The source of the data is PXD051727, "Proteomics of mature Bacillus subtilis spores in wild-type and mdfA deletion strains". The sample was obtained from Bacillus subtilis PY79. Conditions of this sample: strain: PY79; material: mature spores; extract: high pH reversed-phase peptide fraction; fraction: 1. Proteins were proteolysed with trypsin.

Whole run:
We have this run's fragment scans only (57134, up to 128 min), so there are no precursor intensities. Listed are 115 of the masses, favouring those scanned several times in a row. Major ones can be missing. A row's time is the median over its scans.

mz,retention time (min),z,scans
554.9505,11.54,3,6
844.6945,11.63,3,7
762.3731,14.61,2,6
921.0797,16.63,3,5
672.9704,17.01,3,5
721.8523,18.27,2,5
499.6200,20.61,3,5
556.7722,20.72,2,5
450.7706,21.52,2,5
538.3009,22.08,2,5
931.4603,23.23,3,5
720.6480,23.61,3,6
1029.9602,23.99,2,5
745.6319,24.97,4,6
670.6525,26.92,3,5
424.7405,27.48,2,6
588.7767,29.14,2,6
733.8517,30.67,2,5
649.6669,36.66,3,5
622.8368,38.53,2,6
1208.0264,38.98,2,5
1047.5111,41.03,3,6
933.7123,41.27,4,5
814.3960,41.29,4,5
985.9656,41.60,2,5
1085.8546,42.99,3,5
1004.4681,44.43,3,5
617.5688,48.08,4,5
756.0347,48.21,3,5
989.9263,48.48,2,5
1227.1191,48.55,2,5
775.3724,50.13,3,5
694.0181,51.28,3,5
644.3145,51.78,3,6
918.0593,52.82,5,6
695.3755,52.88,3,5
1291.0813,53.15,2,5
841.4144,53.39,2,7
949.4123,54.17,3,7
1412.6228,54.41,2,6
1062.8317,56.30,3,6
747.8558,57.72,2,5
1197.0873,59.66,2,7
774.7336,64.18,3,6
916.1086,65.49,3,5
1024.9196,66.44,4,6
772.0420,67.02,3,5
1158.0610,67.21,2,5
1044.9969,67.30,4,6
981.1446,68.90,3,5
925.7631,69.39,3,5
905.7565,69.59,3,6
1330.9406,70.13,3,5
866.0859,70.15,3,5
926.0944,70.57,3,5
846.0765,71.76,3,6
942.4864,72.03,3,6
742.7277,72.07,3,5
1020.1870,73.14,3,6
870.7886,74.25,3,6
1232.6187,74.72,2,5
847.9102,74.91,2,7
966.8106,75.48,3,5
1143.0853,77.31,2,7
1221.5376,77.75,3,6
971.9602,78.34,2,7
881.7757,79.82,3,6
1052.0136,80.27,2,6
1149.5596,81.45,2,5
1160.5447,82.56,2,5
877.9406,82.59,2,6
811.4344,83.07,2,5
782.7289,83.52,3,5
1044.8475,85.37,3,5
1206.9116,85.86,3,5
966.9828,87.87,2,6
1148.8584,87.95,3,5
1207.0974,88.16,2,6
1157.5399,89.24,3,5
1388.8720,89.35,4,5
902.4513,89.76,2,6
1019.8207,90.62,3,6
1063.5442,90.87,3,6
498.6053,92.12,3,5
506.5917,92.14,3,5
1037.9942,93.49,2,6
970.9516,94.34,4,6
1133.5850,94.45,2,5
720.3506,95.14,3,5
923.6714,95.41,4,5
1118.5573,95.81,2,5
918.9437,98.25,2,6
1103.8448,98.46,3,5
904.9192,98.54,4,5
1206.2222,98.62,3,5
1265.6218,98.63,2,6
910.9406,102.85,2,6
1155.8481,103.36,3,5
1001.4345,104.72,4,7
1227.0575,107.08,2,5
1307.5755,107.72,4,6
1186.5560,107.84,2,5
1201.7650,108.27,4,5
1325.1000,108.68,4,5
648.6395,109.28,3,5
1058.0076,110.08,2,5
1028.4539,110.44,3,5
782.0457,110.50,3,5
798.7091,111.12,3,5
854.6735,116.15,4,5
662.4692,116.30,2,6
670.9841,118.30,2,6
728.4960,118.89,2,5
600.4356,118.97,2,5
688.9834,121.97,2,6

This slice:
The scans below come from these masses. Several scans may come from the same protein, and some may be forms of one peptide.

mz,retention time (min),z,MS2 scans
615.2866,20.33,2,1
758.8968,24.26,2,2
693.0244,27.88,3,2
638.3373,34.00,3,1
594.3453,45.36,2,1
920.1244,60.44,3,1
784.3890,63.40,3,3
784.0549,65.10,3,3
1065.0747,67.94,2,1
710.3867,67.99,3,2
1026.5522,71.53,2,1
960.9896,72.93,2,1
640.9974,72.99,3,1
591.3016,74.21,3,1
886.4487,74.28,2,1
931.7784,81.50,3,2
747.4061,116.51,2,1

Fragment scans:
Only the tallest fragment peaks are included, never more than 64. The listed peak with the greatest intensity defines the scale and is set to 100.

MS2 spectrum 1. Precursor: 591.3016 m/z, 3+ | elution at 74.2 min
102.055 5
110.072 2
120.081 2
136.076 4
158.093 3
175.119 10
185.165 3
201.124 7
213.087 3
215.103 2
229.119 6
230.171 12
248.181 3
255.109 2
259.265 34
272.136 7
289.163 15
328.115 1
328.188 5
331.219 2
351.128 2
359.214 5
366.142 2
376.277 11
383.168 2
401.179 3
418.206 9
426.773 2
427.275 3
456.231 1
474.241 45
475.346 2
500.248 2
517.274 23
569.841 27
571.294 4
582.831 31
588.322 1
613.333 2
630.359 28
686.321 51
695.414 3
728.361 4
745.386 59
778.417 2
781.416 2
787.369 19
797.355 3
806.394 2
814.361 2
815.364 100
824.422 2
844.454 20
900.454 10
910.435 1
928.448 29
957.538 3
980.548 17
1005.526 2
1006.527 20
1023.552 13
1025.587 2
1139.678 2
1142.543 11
Peak annotations: E immonium at 102.055 | y1-NH3 at 158.093 | y1 at 175.119 | int. DI-CO at 201.124 | int. DP at 213.087 | int. VD at 215.103 | int. DI at 229.119 | intact tag at 230.171 | y2-NH3 at 272.136 | y2 at 289.163 | int. DPD at 328.115 | int. LVD at 328.188 | a1 at 331.219 | b1 at 359.214 | y3-NH3 at 401.179 | y3 at 418.206 | b2-H2O at 456.231 | b2 at 474.241 | y4-NH3 at 500.248 | y4 at 517.274 | b3 at 571.294 | y5-NH3 at 613.333 | y5 at 630.359 | b4 at 686.321 | y6-NH3 at 728.361 | y6 at 745.386 | a5 at 787.369 | b5-H2O at 797.355 | b5 at 815.364 | y7 at 844.454 | a6 at 900.454 | b6-H2O at 910.435 | b6 at 928.448 | y8 at 957.538 | b8 at 1142.543
Best match: [+229.1629]-EDPDELVDIVENR (prob. 0.99)

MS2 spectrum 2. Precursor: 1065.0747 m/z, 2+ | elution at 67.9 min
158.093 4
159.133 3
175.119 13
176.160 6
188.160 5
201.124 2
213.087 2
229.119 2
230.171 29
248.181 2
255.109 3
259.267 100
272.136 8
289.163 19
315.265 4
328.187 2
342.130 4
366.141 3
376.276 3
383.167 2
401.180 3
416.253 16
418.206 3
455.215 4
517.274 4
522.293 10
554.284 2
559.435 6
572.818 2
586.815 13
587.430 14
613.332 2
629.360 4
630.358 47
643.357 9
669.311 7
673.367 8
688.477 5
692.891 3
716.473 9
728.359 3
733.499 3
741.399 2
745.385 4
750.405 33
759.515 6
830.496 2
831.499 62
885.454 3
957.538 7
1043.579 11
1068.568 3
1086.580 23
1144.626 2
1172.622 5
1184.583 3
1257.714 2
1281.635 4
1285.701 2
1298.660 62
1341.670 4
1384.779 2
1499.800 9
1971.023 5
Against scan 1, the neutral mass is about 357.25 Da heavier. Recurring here: scan 1's y1, y2, y3, y4, y5, y6 and y8. Shifted by that mass: that scan's b1 to 716.473 (b2 here), b2 to 831.499 (b3 here), b4 to 1043.579 (b5 here), b5 to 1172.622 (b6 here), b6 to 1285.701 (b7 here).
Peak annotations: y1-NH3 at 158.093 | y1 at 175.119 | int. DI-CO at 201.124 | int. DP at 213.087 | int. DI at 229.119 | intact tag at 230.171 | y2-NH3 at 272.136 | y2 at 289.163 | int. LVD at 328.187 | int. EDP at 342.130 | y3-NH3 at 401.180 | y3 at 418.206 | int. PDEL at 455.215 | y4 at 517.274 | int. PDELV at 554.284 | a1 at 559.435 | b1 at 587.430 | y5-NH3 at 613.332 | y5 at 630.358 | b7++ at 643.357 | int. PDELVD at 669.311 | a2 at 688.477 | b8++ at 692.891 | b2 at 716.473 | y6-NH3 at 728.359 | b9-H2O++ at 741.399 | y6 at 745.385 | b9++ at 750.405 | b3 at 831.499 | y8 at 957.538 | b5 at 1043.579 | y9-H2O at 1068.568 | y9 at 1086.580 | a6 at 1144.626 | b6 at 1172.622 | y10-NH3 at 1184.583 | a7 at 1257.714 | y11-NH3 at 1281.635 | b7 at 1285.701 | y11 at 1298.660 | b8 at 1384.779 | b9 at 1499.800
Best match: [+229.1629]-K[+229.1629]EDPDELVDIVENR (prob. 0.99)

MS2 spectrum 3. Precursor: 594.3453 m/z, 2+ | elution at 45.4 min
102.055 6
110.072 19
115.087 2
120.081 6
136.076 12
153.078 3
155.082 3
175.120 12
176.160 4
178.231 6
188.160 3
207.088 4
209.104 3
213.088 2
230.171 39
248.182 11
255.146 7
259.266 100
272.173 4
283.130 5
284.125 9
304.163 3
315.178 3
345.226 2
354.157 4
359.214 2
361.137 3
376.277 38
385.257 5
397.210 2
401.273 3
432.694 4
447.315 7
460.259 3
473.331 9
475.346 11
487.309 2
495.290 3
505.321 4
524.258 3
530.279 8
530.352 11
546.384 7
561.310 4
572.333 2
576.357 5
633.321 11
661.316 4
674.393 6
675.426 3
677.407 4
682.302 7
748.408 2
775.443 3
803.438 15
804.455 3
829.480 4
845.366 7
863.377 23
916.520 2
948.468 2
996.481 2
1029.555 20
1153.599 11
Peak annotations: E immonium at 102.055 | y1 at 175.120 | intact tag at 230.171 | y2-NH3 at 255.146 | y2 at 272.173 | b1 at 359.214 | y3 at 385.257 | b2 at 460.259 | b3 at 561.310 | b4 at 674.393 | a5 at 775.443 | b5 at 803.438 | y7 at 829.480 | b6 at 916.520
Best match: [+229.1629]-ETTIEIPR (prob. 0.90)

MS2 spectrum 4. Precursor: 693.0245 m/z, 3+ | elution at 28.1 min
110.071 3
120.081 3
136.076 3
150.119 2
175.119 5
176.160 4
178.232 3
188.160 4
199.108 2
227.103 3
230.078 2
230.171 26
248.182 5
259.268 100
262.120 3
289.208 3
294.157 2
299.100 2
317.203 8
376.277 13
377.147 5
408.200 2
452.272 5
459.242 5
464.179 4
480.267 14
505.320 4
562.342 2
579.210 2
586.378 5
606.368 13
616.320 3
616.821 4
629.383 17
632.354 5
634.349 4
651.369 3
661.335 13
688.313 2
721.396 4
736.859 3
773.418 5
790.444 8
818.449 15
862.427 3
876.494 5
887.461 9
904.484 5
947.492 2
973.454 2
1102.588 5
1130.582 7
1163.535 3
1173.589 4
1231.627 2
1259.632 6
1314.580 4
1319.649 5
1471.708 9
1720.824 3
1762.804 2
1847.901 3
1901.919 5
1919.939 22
Peak annotations: Y immonium at 136.076 | intact tag at 230.171 | a1 at 289.208 | b1 at 317.203 | y1 at 376.277 | a2 at 452.272 | b2 at 480.267 | y2 at 505.320 | y3 at 606.368 | y4 at 721.396 | b5-NH3 at 773.418 | b5 at 790.444 | y5 at 818.449 | a6 at 876.494 | b6-NH3 at 887.461 | b6 at 904.484 | y6 at 947.492 | a8 at 1102.588 | b8 at 1130.582 | y8 at 1173.589 | a9 at 1231.627 | b9 at 1259.632 | b11 at 1471.708
Best match: [+229.1629]-SYPGRNPEEPDTEK[+229.1629] (prob. 0.99)

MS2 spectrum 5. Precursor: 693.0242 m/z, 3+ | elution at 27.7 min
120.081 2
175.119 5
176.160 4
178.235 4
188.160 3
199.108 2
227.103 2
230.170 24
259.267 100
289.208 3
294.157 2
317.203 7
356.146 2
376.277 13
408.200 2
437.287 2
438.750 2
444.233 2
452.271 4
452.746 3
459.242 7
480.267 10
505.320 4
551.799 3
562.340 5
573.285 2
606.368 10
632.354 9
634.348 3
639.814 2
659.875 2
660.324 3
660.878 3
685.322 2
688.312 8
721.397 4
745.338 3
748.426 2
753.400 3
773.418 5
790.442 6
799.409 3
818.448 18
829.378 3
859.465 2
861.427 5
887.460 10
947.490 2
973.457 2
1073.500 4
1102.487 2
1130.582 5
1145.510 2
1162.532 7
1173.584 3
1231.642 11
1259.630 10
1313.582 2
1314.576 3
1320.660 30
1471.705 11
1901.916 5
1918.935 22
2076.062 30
The same precursor as scan 4 and at about the same time. Recurring here: that scan's b11, y1, y2, y3, y4, y5, y6 and y8.
Peak annotations: intact tag at 230.170 | a1 at 289.208 | b1 at 317.203 | int. PEE at 356.146 | y1 at 376.277 | b6-NH3++ at 444.233 | a2 at 452.271 | b6++ at 452.746 | b2 at 480.267 | y2 at 505.320 | y3 at 606.368 | b4 at 634.348 | y4 at 721.397 | b5-NH3 at 773.418 | b5 at 790.442 | y12++ at 799.409 | y5 at 818.448 | b6-NH3 at 887.460 | y6 at 947.490 | b8 at 1130.582 | y8 at 1173.584 | b9 at 1259.630 | b11 at 1471.705
Best match: [+229.1629]-SYPGRNPEEPDTEK[+229.1629] (prob. 0.99)

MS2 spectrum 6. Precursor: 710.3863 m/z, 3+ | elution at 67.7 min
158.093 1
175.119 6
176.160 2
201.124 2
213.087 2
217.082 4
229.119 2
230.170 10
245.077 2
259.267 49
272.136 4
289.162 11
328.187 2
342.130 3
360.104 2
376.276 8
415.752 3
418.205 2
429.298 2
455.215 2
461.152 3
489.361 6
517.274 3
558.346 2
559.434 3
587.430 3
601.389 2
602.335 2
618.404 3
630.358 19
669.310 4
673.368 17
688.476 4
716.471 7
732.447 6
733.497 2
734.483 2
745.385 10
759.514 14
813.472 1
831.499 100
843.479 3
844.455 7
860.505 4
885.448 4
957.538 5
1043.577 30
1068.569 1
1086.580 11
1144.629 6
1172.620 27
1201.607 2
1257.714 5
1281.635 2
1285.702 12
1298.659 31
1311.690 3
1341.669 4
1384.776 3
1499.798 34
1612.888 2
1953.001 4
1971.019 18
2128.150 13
Same neutral mass as scan 2, at another charge and at about the same time. The peaks in common include that scan's y2, y3, y4, y5, y6, y8, y9 and y11.
Peak annotations: y1-NH3 at 158.093 | y1 at 175.119 | int. DI-CO at 201.124 | int. DP at 213.087 | int. ED-CO at 217.082 | int. DI at 229.119 | intact tag at 230.170 | int. ED at 245.077 | y2-NH3 at 272.136 | y2 at 289.162 | int. LVD at 328.187 | int. EDP at 342.130 | y3 at 418.205 | int. PDEL at 455.215 | y4 at 517.274 | a1 at 559.434 | b1 at 587.430 | y5 at 630.358 | int. PDELVD at 669.310 | a2 at 688.476 | b2 at 716.471 | y6 at 745.385 | b3 at 831.499 | y7 at 844.455 | y8 at 957.538 | b5 at 1043.577 | y9-H2O at 1068.569 | y9 at 1086.580 | a6 at 1144.629 | b6 at 1172.620 | y10 at 1201.607 | a7 at 1257.714 | y11-NH3 at 1281.635 | b7 at 1285.702 | y11 at 1298.659 | b8 at 1384.776 | b9 at 1499.798 | b10 at 1612.888
Best match: [+229.1629]-K[+229.1629]EDPDELVDIVENR (prob. 0.99)

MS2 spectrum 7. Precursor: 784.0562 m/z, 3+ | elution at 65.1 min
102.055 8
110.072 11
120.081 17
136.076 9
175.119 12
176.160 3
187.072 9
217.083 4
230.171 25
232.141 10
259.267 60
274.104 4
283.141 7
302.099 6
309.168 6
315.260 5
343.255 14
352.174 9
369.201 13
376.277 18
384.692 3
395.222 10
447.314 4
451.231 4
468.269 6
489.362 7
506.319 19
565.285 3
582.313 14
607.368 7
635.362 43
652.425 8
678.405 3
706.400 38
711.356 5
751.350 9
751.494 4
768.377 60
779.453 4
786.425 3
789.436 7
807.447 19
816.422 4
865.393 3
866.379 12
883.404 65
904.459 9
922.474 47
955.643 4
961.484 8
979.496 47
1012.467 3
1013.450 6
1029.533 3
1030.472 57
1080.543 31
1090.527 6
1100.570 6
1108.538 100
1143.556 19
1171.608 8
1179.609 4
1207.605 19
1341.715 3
Peak annotations: E immonium at 102.055 | H immonium at 110.072 | F immonium at 120.081 | Y immonium at 136.076 | y1 at 175.119 | int. GE at 187.072 | int. TD at 217.083 | intact tag at 230.171 | y2 at 232.141 | int. TDG at 274.104 | int. DGE at 302.099 | a1 at 315.260 | b1 at 343.255 | y3-NH3 at 352.174 | y3 at 369.201 | y7++ at 384.692 | y4 at 468.269 | b2 at 506.319 | y5-NH3 at 565.285 | y5 at 582.313 | a3 at 607.368 | b3 at 635.362 | a4 at 678.405 | b4 at 706.400 | y6 at 711.356 | y7-NH3 at 751.350 | y7 at 768.377 | a5 at 779.453 | b5-H2O at 789.436 | b5 at 807.447 | y8-H2O at 865.393 | y8-NH3 at 866.379 | y8 at 883.404 | b6-H2O at 904.459 | b6 at 922.474 | b7-H2O at 961.484 | b7 at 979.496 | y9-H2O at 1012.467 | y9-NH3 at 1013.450 | y9 at 1030.472 | a8 at 1080.543 | b8-H2O at 1090.527 | b8 at 1108.538 | y10 at 1143.556 | a9 at 1179.609 | b9 at 1207.605
Best match: [+229.1629]-LYEATDGEVLFN[+0.9840]GENVHGR (prob. 0.99)

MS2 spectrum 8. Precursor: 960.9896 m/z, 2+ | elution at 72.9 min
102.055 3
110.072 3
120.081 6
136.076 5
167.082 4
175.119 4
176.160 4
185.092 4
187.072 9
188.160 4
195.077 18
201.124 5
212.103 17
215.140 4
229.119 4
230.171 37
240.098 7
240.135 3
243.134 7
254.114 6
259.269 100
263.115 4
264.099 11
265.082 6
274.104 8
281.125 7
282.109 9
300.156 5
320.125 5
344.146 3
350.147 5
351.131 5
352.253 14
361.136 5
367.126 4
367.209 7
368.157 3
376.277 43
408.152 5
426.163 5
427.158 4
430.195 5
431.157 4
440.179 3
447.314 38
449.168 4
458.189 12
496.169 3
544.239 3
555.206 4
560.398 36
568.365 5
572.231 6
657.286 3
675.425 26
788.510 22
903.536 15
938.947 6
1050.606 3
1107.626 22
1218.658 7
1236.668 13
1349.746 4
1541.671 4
Peak annotations: E immonium at 102.055 | F immonium at 120.081 | int. PS-H2O at 167.082 | int. PS at 185.092 | int. GE at 187.072 | b2-NH3 at 195.077 | int. DI-CO at 201.124 | b2 at 212.103 | int. EI-CO at 215.140 | int. DI at 229.119 | intact tag at 230.171 | int. EI at 243.134 | int. SGE at 274.104 | b3-H2O at 281.125 | b3-NH3 at 282.109 | int. GEI at 300.156 | int. GFD at 320.125 | int. DID at 344.146 | int. SSGE at 361.136 | b4-H2O at 368.157 | y1 at 376.277 | b5-NH3 at 426.163 | y2 at 447.314 | int. EGFD at 449.168 | int. PSSGE at 458.189 | a6 at 544.239 | b6-NH3 at 555.206 | y3 at 560.398 | b6 at 572.231 | y4 at 675.425 | y5 at 788.510 | y6 at 903.536 | y7 at 1050.606 | y8 at 1107.626 | y9-H2O at 1218.658 | y9 at 1236.668 | y10 at 1349.746
Best match: NPSSGEIEGFDIDIAK[+229.1629] (prob. 0.99)

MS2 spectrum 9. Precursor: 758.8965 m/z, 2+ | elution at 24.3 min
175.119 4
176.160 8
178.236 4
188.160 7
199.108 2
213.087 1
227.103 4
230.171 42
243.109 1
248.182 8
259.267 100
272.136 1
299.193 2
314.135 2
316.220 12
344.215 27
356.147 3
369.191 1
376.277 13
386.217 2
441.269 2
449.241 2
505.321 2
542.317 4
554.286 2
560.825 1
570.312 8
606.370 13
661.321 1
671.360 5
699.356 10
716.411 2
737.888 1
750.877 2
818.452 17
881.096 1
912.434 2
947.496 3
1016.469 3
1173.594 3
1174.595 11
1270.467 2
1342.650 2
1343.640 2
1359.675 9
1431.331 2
Against scan 5, this peptide measures about 560.27 Da lighter. Recurring here: scan 5's y1, y2, y3, y5, y6 and y8. Shifted by that mass: that scan's b8 to 570.312 (b3 here), b9 to 699.356 (b4 here).
Peak annotations: intact tag at 230.171 | int. PDT at 314.135 | a1 at 316.220 | b1 at 344.215 | int. PEE at 356.147 | y1 at 376.277 | b2 at 441.269 | y2 at 505.321 | a3 at 542.317 | b3 at 570.312 | y3 at 606.370 | a4 at 671.360 | b4 at 699.356 | y5 at 818.452 | y6 at 947.496 | y8 at 1173.594
Best match: [+229.1629]-NPEEPDTEK[+229.1629] (prob. 0.99)

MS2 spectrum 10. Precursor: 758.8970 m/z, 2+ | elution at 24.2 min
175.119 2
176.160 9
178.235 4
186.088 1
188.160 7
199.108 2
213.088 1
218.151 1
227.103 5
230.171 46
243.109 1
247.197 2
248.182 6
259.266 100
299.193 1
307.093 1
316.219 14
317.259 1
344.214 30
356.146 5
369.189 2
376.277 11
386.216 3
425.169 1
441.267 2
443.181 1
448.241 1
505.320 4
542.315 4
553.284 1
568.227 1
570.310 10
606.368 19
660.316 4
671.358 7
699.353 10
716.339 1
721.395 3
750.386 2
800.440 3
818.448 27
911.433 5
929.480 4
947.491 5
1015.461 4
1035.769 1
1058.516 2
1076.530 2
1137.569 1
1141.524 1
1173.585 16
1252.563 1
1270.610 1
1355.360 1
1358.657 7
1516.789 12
Same precursor as scan 9 and at about the same time. Recurring here: that scan's b3, b4, y1, y2, y3, y5, y6 and y8.
Peak annotations: int. PE-CO at 199.108 | int. PD at 213.088 | int. PE at 227.103 | intact tag at 230.171 | a1 at 316.219 | b1 at 344.214 | int. PEE at 356.146 | y1 at 376.277 | b2 at 441.267 | int. EPDT at 443.181 | y2 at 505.320 | a3 at 542.315 | b3-NH3 at 553.284 | int. PEEPD at 568.227 | b3 at 570.310 | y3 at 606.368 | a4 at 671.358 | b4 at 699.353 | y4 at 721.395 | precursor-NH3++ at 750.386 | y5-H2O at 800.440 | y5 at 818.448 | b6 at 911.433 | y6-H2O at 929.480 | y6 at 947.491 | y7-H2O at 1058.516 | y7 at 1076.530 | b8 at 1141.524 | y8 at 1173.585 | precursor at 1516.789
Best match: [+229.1629]-NPEEPDTEK[+229.1629] (prob. 0.99)

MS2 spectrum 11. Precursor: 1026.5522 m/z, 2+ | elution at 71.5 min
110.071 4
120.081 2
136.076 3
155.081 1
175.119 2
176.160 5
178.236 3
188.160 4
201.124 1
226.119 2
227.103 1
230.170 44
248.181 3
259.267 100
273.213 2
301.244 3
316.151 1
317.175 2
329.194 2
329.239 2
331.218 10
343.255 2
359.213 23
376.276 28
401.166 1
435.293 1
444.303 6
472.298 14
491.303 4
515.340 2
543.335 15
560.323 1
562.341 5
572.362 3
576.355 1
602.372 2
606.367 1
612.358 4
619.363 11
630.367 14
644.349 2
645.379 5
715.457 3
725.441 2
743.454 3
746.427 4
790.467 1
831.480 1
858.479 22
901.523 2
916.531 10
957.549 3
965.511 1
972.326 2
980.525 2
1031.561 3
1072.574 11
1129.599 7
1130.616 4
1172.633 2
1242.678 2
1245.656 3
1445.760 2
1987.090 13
Peak annotations: intact tag at 230.170 | int. SID at 316.151 | a1 at 331.218 | b1 at 359.213 | y1 at 376.276 | a2 at 444.303 | b2 at 472.298 | y2 at 491.303 | a3 at 515.340 | b3 at 543.335 | y3 at 562.341 | a4 at 602.372 | b4-H2O at 612.358 | b4 at 630.367 | y4-CH4SO at 645.379 | a5 at 715.457 | b5-H2O at 725.441 | b5 at 743.454 | y5-CH4SO at 746.427 | b6 at 858.479 | y7-CH4SO at 916.531 | b7 at 957.549 | y7 at 980.525 | y8-CH4SO at 1031.561 | b8 at 1072.574 | b9 at 1129.599 | b10 at 1242.678 | y10-CH4SO at 1245.656
Best match: [+229.1629]-EIASIDVDGLTM[+15.9949]ADK[+229.1629] (prob. 0.99)

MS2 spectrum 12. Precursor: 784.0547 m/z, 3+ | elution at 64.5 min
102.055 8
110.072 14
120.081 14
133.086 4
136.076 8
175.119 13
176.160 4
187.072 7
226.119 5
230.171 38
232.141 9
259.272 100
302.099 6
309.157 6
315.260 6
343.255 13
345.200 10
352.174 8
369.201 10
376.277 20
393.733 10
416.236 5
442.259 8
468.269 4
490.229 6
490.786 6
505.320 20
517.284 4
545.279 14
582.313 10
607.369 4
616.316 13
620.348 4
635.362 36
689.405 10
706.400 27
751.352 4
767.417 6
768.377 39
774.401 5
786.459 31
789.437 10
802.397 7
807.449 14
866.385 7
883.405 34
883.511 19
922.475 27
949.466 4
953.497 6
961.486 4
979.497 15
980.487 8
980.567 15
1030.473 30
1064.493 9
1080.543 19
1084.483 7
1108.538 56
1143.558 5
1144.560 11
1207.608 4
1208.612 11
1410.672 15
The same precursor as scan 7. Recurring here: scan 7's y2, y3, y4, y5, y7, y8, y9 and y10.
Peak annotations: E immonium at 102.055 | H immonium at 110.072 | F immonium at 120.081 | Y immonium at 136.076 | y1 at 175.119 | int. GE at 187.072 | intact tag at 230.171 | y2 at 232.141 | int. DGE at 302.099 | a1 at 315.260 | b1 at 343.255 | y3-NH3 at 352.174 | y3 at 369.201 | y4 at 468.269 | y5 at 582.313 | a3 at 607.369 | b3 at 635.362 | b4 at 706.400 | y7-NH3 at 751.352 | y7 at 768.377 | b5-H2O at 789.437 | b5 at 807.449 | y8-NH3 at 866.385 | y8 at 883.405 | b6 at 922.475 | b7-H2O at 961.486 | b7 at 979.497 | y9 at 1030.473 | a8 at 1080.543 | b8 at 1108.538 | y10 at 1143.558 | b9 at 1207.608 | y13-H2O at 1410.672
Best match: [+229.1629]-LYEATDGEVLFN[+0.9840]GENVHGR (prob. 0.99)

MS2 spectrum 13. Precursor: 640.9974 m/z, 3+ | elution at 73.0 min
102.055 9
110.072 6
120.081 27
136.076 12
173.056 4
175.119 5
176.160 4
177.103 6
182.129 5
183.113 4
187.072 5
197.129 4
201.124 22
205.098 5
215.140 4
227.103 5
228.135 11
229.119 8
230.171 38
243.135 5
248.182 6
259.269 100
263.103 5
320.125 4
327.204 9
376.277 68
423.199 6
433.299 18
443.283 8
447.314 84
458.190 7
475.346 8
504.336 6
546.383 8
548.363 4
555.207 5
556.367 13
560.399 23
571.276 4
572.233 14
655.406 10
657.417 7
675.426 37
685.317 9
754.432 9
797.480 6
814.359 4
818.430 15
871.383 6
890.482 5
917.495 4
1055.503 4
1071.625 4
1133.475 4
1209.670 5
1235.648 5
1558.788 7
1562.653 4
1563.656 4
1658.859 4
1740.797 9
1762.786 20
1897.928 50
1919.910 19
The same neutral mass as scan 8, at another charge and at about the same time. The peaks in common include that scan's b6, y1, y2, y3 and y4.
Peak annotations: E immonium at 102.055 | F immonium at 120.081 | intact tag at 230.171 | int. GFD at 320.125 | y1 at 376.277 | y2 at 447.314 | int. PSSGE at 458.190 | b6-NH3 at 555.207 | y3 at 560.399 | int. PSSGEI at 571.276 | b6 at 572.233 | y4-H2O at 657.417 | y4 at 675.426 | b7 at 685.317 | b8 at 814.359 | b9 at 871.383 | b11 at 1133.475
Best match: NPSSGEIEGFDIDIAK[+229.1629] (prob. 0.99)

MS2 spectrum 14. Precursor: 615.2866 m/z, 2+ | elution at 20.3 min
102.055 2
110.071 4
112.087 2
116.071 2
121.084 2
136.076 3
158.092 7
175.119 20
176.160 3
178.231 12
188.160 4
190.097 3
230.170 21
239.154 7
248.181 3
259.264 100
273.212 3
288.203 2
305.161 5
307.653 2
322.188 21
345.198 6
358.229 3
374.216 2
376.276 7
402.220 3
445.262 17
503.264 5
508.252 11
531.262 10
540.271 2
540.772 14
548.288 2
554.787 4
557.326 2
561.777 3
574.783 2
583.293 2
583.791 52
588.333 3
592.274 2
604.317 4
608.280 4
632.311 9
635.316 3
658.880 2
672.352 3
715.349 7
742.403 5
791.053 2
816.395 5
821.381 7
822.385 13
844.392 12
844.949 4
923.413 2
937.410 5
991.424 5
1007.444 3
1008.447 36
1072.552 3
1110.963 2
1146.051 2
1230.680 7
Peak annotations: E immonium at 102.055 | R-NH3 immonium at 112.087 | y1-NH3 at 158.092 | y1 at 175.119 | intact tag at 230.170 | y2-NH3 at 305.161 | y2 at 322.188 | b1 at 345.198 | b2 at 402.220 | a3 at 503.264 | b3 at 531.262 | precursor-CH4SO++ at 583.293 | a4 at 604.317 | b4 at 632.311 | y5-CH4SO at 635.316 | b5-CH4SO at 715.349 | y7-CH4SO at 821.381 | b6-CH4SO at 844.392
Best match: [+229.1629]-DGETM[+15.9949]EFR (prob. 0.99)

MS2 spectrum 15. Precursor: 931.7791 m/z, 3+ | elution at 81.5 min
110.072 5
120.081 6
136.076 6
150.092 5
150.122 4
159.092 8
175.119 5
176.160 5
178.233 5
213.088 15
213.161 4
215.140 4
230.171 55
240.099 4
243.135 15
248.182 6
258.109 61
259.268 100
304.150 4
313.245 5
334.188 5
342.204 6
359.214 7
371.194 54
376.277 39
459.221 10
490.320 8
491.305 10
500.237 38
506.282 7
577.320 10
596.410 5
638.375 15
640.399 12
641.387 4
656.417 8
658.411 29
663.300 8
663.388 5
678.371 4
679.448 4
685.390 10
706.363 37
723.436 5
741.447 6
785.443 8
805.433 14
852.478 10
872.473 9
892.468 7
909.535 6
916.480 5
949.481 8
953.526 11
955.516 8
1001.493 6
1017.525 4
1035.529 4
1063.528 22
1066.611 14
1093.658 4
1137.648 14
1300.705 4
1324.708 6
Peak annotations: F immonium at 120.081 | intact tag at 230.171 | b1 at 359.214 | y1 at 376.277 | y2 at 491.305 | b2 at 506.282 | b3 at 577.320 | y3 at 638.375 | a4 at 678.371 | b4 at 706.363 | y4 at 785.443 | b5 at 805.433 | y5 at 872.473 | b6 at 892.468 | b7 at 949.481 | y6-CH4SO at 955.516 | y6-H2O at 1001.493 | a8 at 1035.529 | b8 at 1063.528
Best match: [+229.1629]-EFAEVSGNLPDEQEM[+15.9949]SFFDK[+229.1629] (prob. 0.99)

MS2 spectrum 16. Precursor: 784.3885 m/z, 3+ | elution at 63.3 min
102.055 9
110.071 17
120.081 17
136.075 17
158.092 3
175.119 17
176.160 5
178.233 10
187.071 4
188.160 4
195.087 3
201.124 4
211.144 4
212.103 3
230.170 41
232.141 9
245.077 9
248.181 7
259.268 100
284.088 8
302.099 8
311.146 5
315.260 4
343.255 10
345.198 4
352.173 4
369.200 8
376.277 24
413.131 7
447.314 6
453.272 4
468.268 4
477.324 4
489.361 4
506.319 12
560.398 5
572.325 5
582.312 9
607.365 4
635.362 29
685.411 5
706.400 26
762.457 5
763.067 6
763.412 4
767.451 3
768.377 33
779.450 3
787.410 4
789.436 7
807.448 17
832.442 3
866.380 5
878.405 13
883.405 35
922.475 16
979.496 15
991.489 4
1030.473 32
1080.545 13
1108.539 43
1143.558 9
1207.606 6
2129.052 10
Peak annotations: E immonium at 102.055 | H immonium at 110.071 | F immonium at 120.081 | Y immonium at 136.075 | y1-NH3 at 158.092 | y1 at 175.119 | int. GE at 187.071 | int. HG at 195.087 | intact tag at 230.170 | y2 at 232.141 | int. DGE-H2O at 284.088 | int. DGE at 302.099 | a1 at 315.260 | b1 at 343.255 | y3-NH3 at 352.173 | y3 at 369.200 | y4 at 468.268 | b2 at 506.319 | y5 at 582.312 | a3 at 607.365 | b3 at 635.362 | b4 at 706.400 | y7 at 768.377 | a5 at 779.450 | b5-H2O at 789.436 | b5 at 807.448 | y8-NH3 at 866.380 | y8 at 883.405 | b6 at 922.475 | b7 at 979.496 | y9 at 1030.473 | a8 at 1080.545 | b8 at 1108.539 | y10 at 1143.558 | b9 at 1207.606
Best match: [+229.1629]-LYEATDGEVLFN[+0.9840]GENVHGR picked at isotope +1 (prob. 0.90)

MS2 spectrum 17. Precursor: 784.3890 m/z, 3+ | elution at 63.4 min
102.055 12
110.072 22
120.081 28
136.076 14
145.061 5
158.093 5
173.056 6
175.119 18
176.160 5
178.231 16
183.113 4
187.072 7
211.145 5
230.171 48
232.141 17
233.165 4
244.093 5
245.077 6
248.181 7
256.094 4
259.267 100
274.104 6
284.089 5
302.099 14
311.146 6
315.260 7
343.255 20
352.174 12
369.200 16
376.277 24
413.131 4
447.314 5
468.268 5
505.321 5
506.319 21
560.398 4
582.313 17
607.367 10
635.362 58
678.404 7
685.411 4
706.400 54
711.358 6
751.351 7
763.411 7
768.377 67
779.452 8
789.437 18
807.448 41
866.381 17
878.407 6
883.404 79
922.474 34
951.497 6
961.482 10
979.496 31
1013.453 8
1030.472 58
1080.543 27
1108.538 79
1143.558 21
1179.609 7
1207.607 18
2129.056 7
Peak annotations: E immonium at 102.055 | H immonium at 110.072 | F immonium at 120.081 | Y immonium at 136.076 | int. DG-CO at 145.061 | y1-NH3 at 158.093 | int. DG at 173.056 | y1 at 175.119 | int. GE at 187.072 | intact tag at 230.171 | y2 at 232.141 | int. EN at 244.093 | int. TDG-H2O at 256.094 | int. TDG at 274.104 | int. DGE-H2O at 284.089 | int. DGE at 302.099 | a1 at 315.260 | b1 at 343.255 | y3-NH3 at 352.174 | y3 at 369.200 | y4 at 468.268 | b2 at 506.319 | y5 at 582.313 | a3 at 607.367 | b3 at 635.362 | a4 at 678.404 | b4 at 706.400 | y6 at 711.358 | y7-NH3 at 751.351 | y7 at 768.377 | a5 at 779.452 | b5-H2O at 789.437 | b5 at 807.448 | y8-NH3 at 866.381 | y8 at 883.404 | b6 at 922.474 | a7 at 951.497 | b7-H2O at 961.482 | b7 at 979.496 | y9-NH3 at 1013.453 | y9 at 1030.472 | a8 at 1080.543 | b8 at 1108.538 | y10 at 1143.558 | a9 at 1179.609 | b9 at 1207.607
Best match: [+229.1629]-LYEATDGEVLFN[+0.9840]GENVHGR picked at isotope +1 (prob. 0.90)

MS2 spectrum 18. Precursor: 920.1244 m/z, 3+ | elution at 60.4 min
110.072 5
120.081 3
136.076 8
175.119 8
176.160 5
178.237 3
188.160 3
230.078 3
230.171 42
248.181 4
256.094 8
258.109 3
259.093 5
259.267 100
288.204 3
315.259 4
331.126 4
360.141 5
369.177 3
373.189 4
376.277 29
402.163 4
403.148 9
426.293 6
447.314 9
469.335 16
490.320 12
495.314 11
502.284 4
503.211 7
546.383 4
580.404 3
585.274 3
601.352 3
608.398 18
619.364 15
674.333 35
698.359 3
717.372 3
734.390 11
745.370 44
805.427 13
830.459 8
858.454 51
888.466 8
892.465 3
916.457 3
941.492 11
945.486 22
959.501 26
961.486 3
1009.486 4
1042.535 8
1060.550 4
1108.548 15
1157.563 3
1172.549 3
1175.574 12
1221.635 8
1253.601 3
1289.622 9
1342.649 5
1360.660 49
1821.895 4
Peak annotations: Y immonium at 136.076 | int. DN at 230.078 | intact tag at 230.171 | int. TDN at 331.126 | y1 at 376.277 | int. TDNA at 402.163 | y2 at 490.320 | b3 at 502.284 | y3-H2O at 601.352 | y3 at 619.364 | b5 at 674.333 | a6 at 717.372 | y4 at 734.390 | b6 at 745.370 | y5 at 805.427 | a7 at 830.459 | b7 at 858.454 | y6-CH4SO at 888.466 | b8-H2O at 941.492 | y7-CH4SO at 945.486 | b8 at 959.501 | y7 at 1009.486 | b9-H2O at 1042.535 | b9 at 1060.550 | y8-CH4SO at 1108.548 | b10-H2O at 1157.563 | y8 at 1172.549 | b10 at 1175.574 | y9-CH4SO at 1221.635 | b11 at 1289.622 | b12-H2O at 1342.649 | b12 at 1360.660
Best match: [+229.1629]-SGQGDALTTDNAILYGM[+15.9949]ADENK[+229.1629] (prob. 0.99)

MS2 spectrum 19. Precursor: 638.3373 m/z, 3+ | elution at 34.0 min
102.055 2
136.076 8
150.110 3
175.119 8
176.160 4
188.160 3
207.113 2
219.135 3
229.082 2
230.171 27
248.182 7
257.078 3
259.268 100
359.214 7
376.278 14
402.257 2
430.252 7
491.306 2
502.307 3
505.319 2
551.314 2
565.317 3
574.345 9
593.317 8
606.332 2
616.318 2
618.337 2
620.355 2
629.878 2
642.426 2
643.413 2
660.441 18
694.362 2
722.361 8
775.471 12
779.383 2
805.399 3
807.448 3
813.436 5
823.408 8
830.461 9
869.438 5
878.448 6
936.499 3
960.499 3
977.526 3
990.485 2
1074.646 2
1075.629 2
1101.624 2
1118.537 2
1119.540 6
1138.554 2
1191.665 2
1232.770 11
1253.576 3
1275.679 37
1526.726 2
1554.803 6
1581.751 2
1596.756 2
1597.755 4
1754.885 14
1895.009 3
Peak annotations: E immonium at 102.055 | Y immonium at 136.076 | y1 at 175.119 | intact tag at 230.171 | b1 at 359.214 | a2 at 402.257 | b2 at 430.252 | a3 at 565.317 | b3 at 593.317 | y3-H2O at 642.426 | y3-NH3 at 643.413 | y3 at 660.441 | a4 at 694.362 | b4 at 722.361 | y4 at 775.471 | b5-H2O at 805.399 | b5 at 823.408 | b6 at 936.499 | y6-NH3 at 960.499 | y6 at 977.526 | b8 at 1138.554 | y8 at 1191.665 | b9 at 1253.576 | y11 at 1554.803
Best match: [+229.1629]-EAYETLSDDQK[+229.1629]R (prob. 0.99)

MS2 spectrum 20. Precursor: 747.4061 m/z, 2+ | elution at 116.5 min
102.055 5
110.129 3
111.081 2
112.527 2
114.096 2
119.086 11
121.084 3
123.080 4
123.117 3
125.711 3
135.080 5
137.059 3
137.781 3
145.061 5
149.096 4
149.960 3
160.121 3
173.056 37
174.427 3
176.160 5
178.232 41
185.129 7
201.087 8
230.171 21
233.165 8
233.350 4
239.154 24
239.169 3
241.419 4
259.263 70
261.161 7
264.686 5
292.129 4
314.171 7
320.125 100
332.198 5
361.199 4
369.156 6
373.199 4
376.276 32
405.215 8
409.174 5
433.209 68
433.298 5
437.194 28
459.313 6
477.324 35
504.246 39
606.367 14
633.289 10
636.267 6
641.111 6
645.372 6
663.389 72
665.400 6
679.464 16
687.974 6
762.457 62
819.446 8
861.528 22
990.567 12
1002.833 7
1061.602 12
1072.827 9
Peak annotations: none
Best match: unknown

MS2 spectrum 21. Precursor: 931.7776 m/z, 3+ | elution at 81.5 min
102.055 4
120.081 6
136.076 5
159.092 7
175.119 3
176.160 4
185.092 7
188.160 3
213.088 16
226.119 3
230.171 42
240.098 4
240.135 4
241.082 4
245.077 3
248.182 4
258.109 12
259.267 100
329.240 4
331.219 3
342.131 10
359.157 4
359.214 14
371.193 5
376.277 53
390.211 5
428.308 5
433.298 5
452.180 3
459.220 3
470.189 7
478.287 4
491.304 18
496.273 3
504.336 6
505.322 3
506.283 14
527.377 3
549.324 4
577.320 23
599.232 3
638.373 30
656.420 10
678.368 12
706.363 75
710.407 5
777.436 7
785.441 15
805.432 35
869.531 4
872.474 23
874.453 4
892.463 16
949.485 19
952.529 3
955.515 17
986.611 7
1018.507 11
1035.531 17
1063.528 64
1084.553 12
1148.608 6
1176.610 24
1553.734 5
The same precursor as scan 15 and at about the same time. Recurring here: that scan's b6, b7, b8, y1, y2, y3, y4 and y5.
Peak annotations: E immonium at 102.055 | F immonium at 120.081 | int. PD-CO at 185.092 | int. PD at 213.088 | intact tag at 230.171 | int. EQ-H2O at 240.098 | int. DE at 245.077 | int. EQ at 258.109 | a1 at 331.219 | int. PDE at 342.131 | b1 at 359.214 | y1 at 376.277 | int. PDEQ at 470.189 | a2 at 478.287 | y2 at 491.304 | b2 at 506.283 | a3 at 549.324 | b3 at 577.320 | int. PDEQE at 599.232 | y3 at 638.373 | a4 at 678.368 | b4 at 706.363 | a5 at 777.436 | y4 at 785.441 | b5 at 805.432 | y5 at 872.474 | b6-H2O at 874.453 | b6 at 892.463 | b7 at 949.485 | y6-CH4SO at 955.515 | a8 at 1035.531 | b8 at 1063.528 | y7-CH4SO at 1084.553 | b9 at 1176.610 | y11-CH4SO at 1553.734
Best match: [+229.1629]-EFAEVSGNLPDEQEM[+15.9949]SFFDK[+229.1629] (prob. 0.99)

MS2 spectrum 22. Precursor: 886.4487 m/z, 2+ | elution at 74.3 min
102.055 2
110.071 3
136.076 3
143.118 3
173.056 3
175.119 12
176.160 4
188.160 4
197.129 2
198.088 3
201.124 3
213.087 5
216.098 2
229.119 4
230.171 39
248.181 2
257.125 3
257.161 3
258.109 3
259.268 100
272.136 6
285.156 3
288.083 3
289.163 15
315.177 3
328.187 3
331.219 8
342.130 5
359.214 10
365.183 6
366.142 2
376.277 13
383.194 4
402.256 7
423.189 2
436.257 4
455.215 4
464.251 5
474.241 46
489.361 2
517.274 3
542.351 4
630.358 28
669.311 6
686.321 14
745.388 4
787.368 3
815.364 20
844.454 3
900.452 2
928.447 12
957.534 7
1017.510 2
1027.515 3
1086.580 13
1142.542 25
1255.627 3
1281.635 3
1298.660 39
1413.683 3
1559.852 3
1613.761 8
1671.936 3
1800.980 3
The same neutral mass as scan 1, at another charge and at about the same time. Recurring here: that scan's b8, y1, y2, y4, y5, y6, y7 and y8.
Peak annotations: E immonium at 102.055 | y1 at 175.119 | int. DI-CO at 201.124 | int. DP at 213.087 | int. DI at 229.119 | intact tag at 230.171 | y2-NH3 at 272.136 | y2 at 289.163 | int. LVD at 328.187 | a1 at 331.219 | int. PDE at 342.130 | b1 at 359.214 | int. PDEL at 455.215 | b2 at 474.241 | y4 at 517.274 | y5 at 630.358 | int. PDELVD at 669.311 | b4 at 686.321 | y6 at 745.388 | a5 at 787.368 | b5 at 815.364 | y7 at 844.454 | a6 at 900.452 | b6 at 928.447 | y8 at 957.534 | b7 at 1027.515 | y9 at 1086.580 | b8 at 1142.542 | b9 at 1255.627 | y11-NH3 at 1281.635 | y11 at 1298.660 | y12 at 1413.683
Best match: [+229.1629]-EDPDELVDIVENR (prob. 0.99)

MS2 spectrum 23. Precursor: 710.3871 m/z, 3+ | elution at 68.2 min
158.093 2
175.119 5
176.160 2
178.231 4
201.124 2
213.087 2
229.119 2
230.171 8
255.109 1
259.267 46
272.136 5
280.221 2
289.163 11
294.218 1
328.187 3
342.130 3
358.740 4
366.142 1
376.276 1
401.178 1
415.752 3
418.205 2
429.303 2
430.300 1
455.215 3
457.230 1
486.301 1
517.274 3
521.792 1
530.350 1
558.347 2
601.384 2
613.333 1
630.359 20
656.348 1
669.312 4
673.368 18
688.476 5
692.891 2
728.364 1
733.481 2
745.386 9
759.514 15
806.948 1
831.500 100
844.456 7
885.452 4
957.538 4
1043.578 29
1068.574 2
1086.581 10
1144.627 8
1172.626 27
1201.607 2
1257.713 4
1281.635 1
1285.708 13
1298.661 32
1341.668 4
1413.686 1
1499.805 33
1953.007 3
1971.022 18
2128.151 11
Same precursor as scan 6. The peaks in common include that scan's y4, y5, y6, y7, y8, y9, y10 and y11.
Peak annotations: y1-NH3 at 158.093 | y1 at 175.119 | int. DI-CO at 201.124 | int. DP at 213.087 | int. DI at 229.119 | intact tag at 230.171 | y2-NH3 at 272.136 | y2 at 289.163 | b1++ at 294.218 | int. LVD at 328.187 | int. EDP at 342.130 | b2++ at 358.740 | y3-NH3 at 401.178 | y3 at 418.205 | int. PDEL at 455.215 | int. DELV at 457.230 | y4 at 517.274 | y5-NH3 at 613.333 | y5 at 630.359 | int. PDELVD at 669.312 | a2 at 688.476 | b8++ at 692.891 | y6-NH3 at 728.364 | y6 at 745.386 | b10++ at 806.948 | b3 at 831.500 | y7 at 844.456 | y8 at 957.538 | b5 at 1043.578 | y9-H2O at 1068.574 | y9 at 1086.581 | a6 at 1144.627 | b6 at 1172.626 | y10 at 1201.607 | a7 at 1257.713 | y11-NH3 at 1281.635 | b7 at 1285.708 | y11 at 1298.661 | y12 at 1413.686 | b9 at 1499.805
Best match: [+229.1629]-K[+229.1629]EDPDELVDIVENR (prob. 0.99)

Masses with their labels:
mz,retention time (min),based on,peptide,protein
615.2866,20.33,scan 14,[+229.1629]-DGETM[+15.9949]EFR,oppF
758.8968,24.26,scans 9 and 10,[+229.1629]-NPEEPDTEK[+229.1629],spoVAF
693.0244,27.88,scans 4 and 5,[+229.1629]-SYPGRNPEEPDTEK[+229.1629],spoVAF
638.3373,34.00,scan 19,[+229.1629]-EAYETLSDDQK[+229.1629]R,dnaJ
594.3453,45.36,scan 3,[+229.1629]-ETTIEIPR,dnaJ
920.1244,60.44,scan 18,[+229.1629]-SGQGDALTTDNAILYGM[+15.9949]ADENK[+229.1629],glnH
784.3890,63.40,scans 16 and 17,[+229.1629]-LYEATDGEVLFN[+0.9840]GENVHGR picked at isotope +1,oppF
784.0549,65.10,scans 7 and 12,[+229.1629]-LYEATDGEVLFN[+0.9840]GENVHGR,oppF
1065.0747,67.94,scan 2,[+229.1629]-K[+229.1629]EDPDELVDIVENR,spoVAF
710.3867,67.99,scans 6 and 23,[+229.1629]-K[+229.1629]EDPDELVDIVENR,spoVAF
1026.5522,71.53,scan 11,[+229.1629]-EIASIDVDGLTM[+15.9949]ADK[+229.1629],spoVAF
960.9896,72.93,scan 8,NPSSGEIEGFDIDIAK[+229.1629],glnH
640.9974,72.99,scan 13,NPSSGEIEGFDIDIAK[+229.1629],glnH
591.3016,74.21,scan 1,[+229.1629]-EDPDELVDIVENR,spoVAF
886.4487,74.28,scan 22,[+229.1629]-EDPDELVDIVENR,spoVAF
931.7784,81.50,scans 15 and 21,[+229.1629]-EFAEVSGNLPDEQEM[+15.9949]SFFDK[+229.1629],dnaJ
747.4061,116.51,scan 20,not assigned,-

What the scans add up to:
- Scans 1, 2, 4, 5, 6, 9, 10, 11, 22 and 23: 5 peptides of Stage V sporulation protein AF (spoVAF, P31845). These scans cover residues 74-87, 128-141 and 205-219 of its 493 residues.
- Scans 3, 15, 19 and 21: 3 peptides of Chaperone protein DnaJ (dnaJ, P17631). These scans cover residues 51-62, 134-141 and 348-367 of its 375 residues.
- Scans 7, 12, 14, 16 and 17: 2 peptides of Oligopeptide transport ATP-binding protein OppF (oppF, P24137). These scans cover residues 58-76 and 279-286 of its 305 residues.
- Scans 8, 13 and 18: 2 peptides of ABC transporter glutamine-binding protein GlnH (glnH, O34563). These scans cover residues 63-78 and 196-217 of its 273 residues.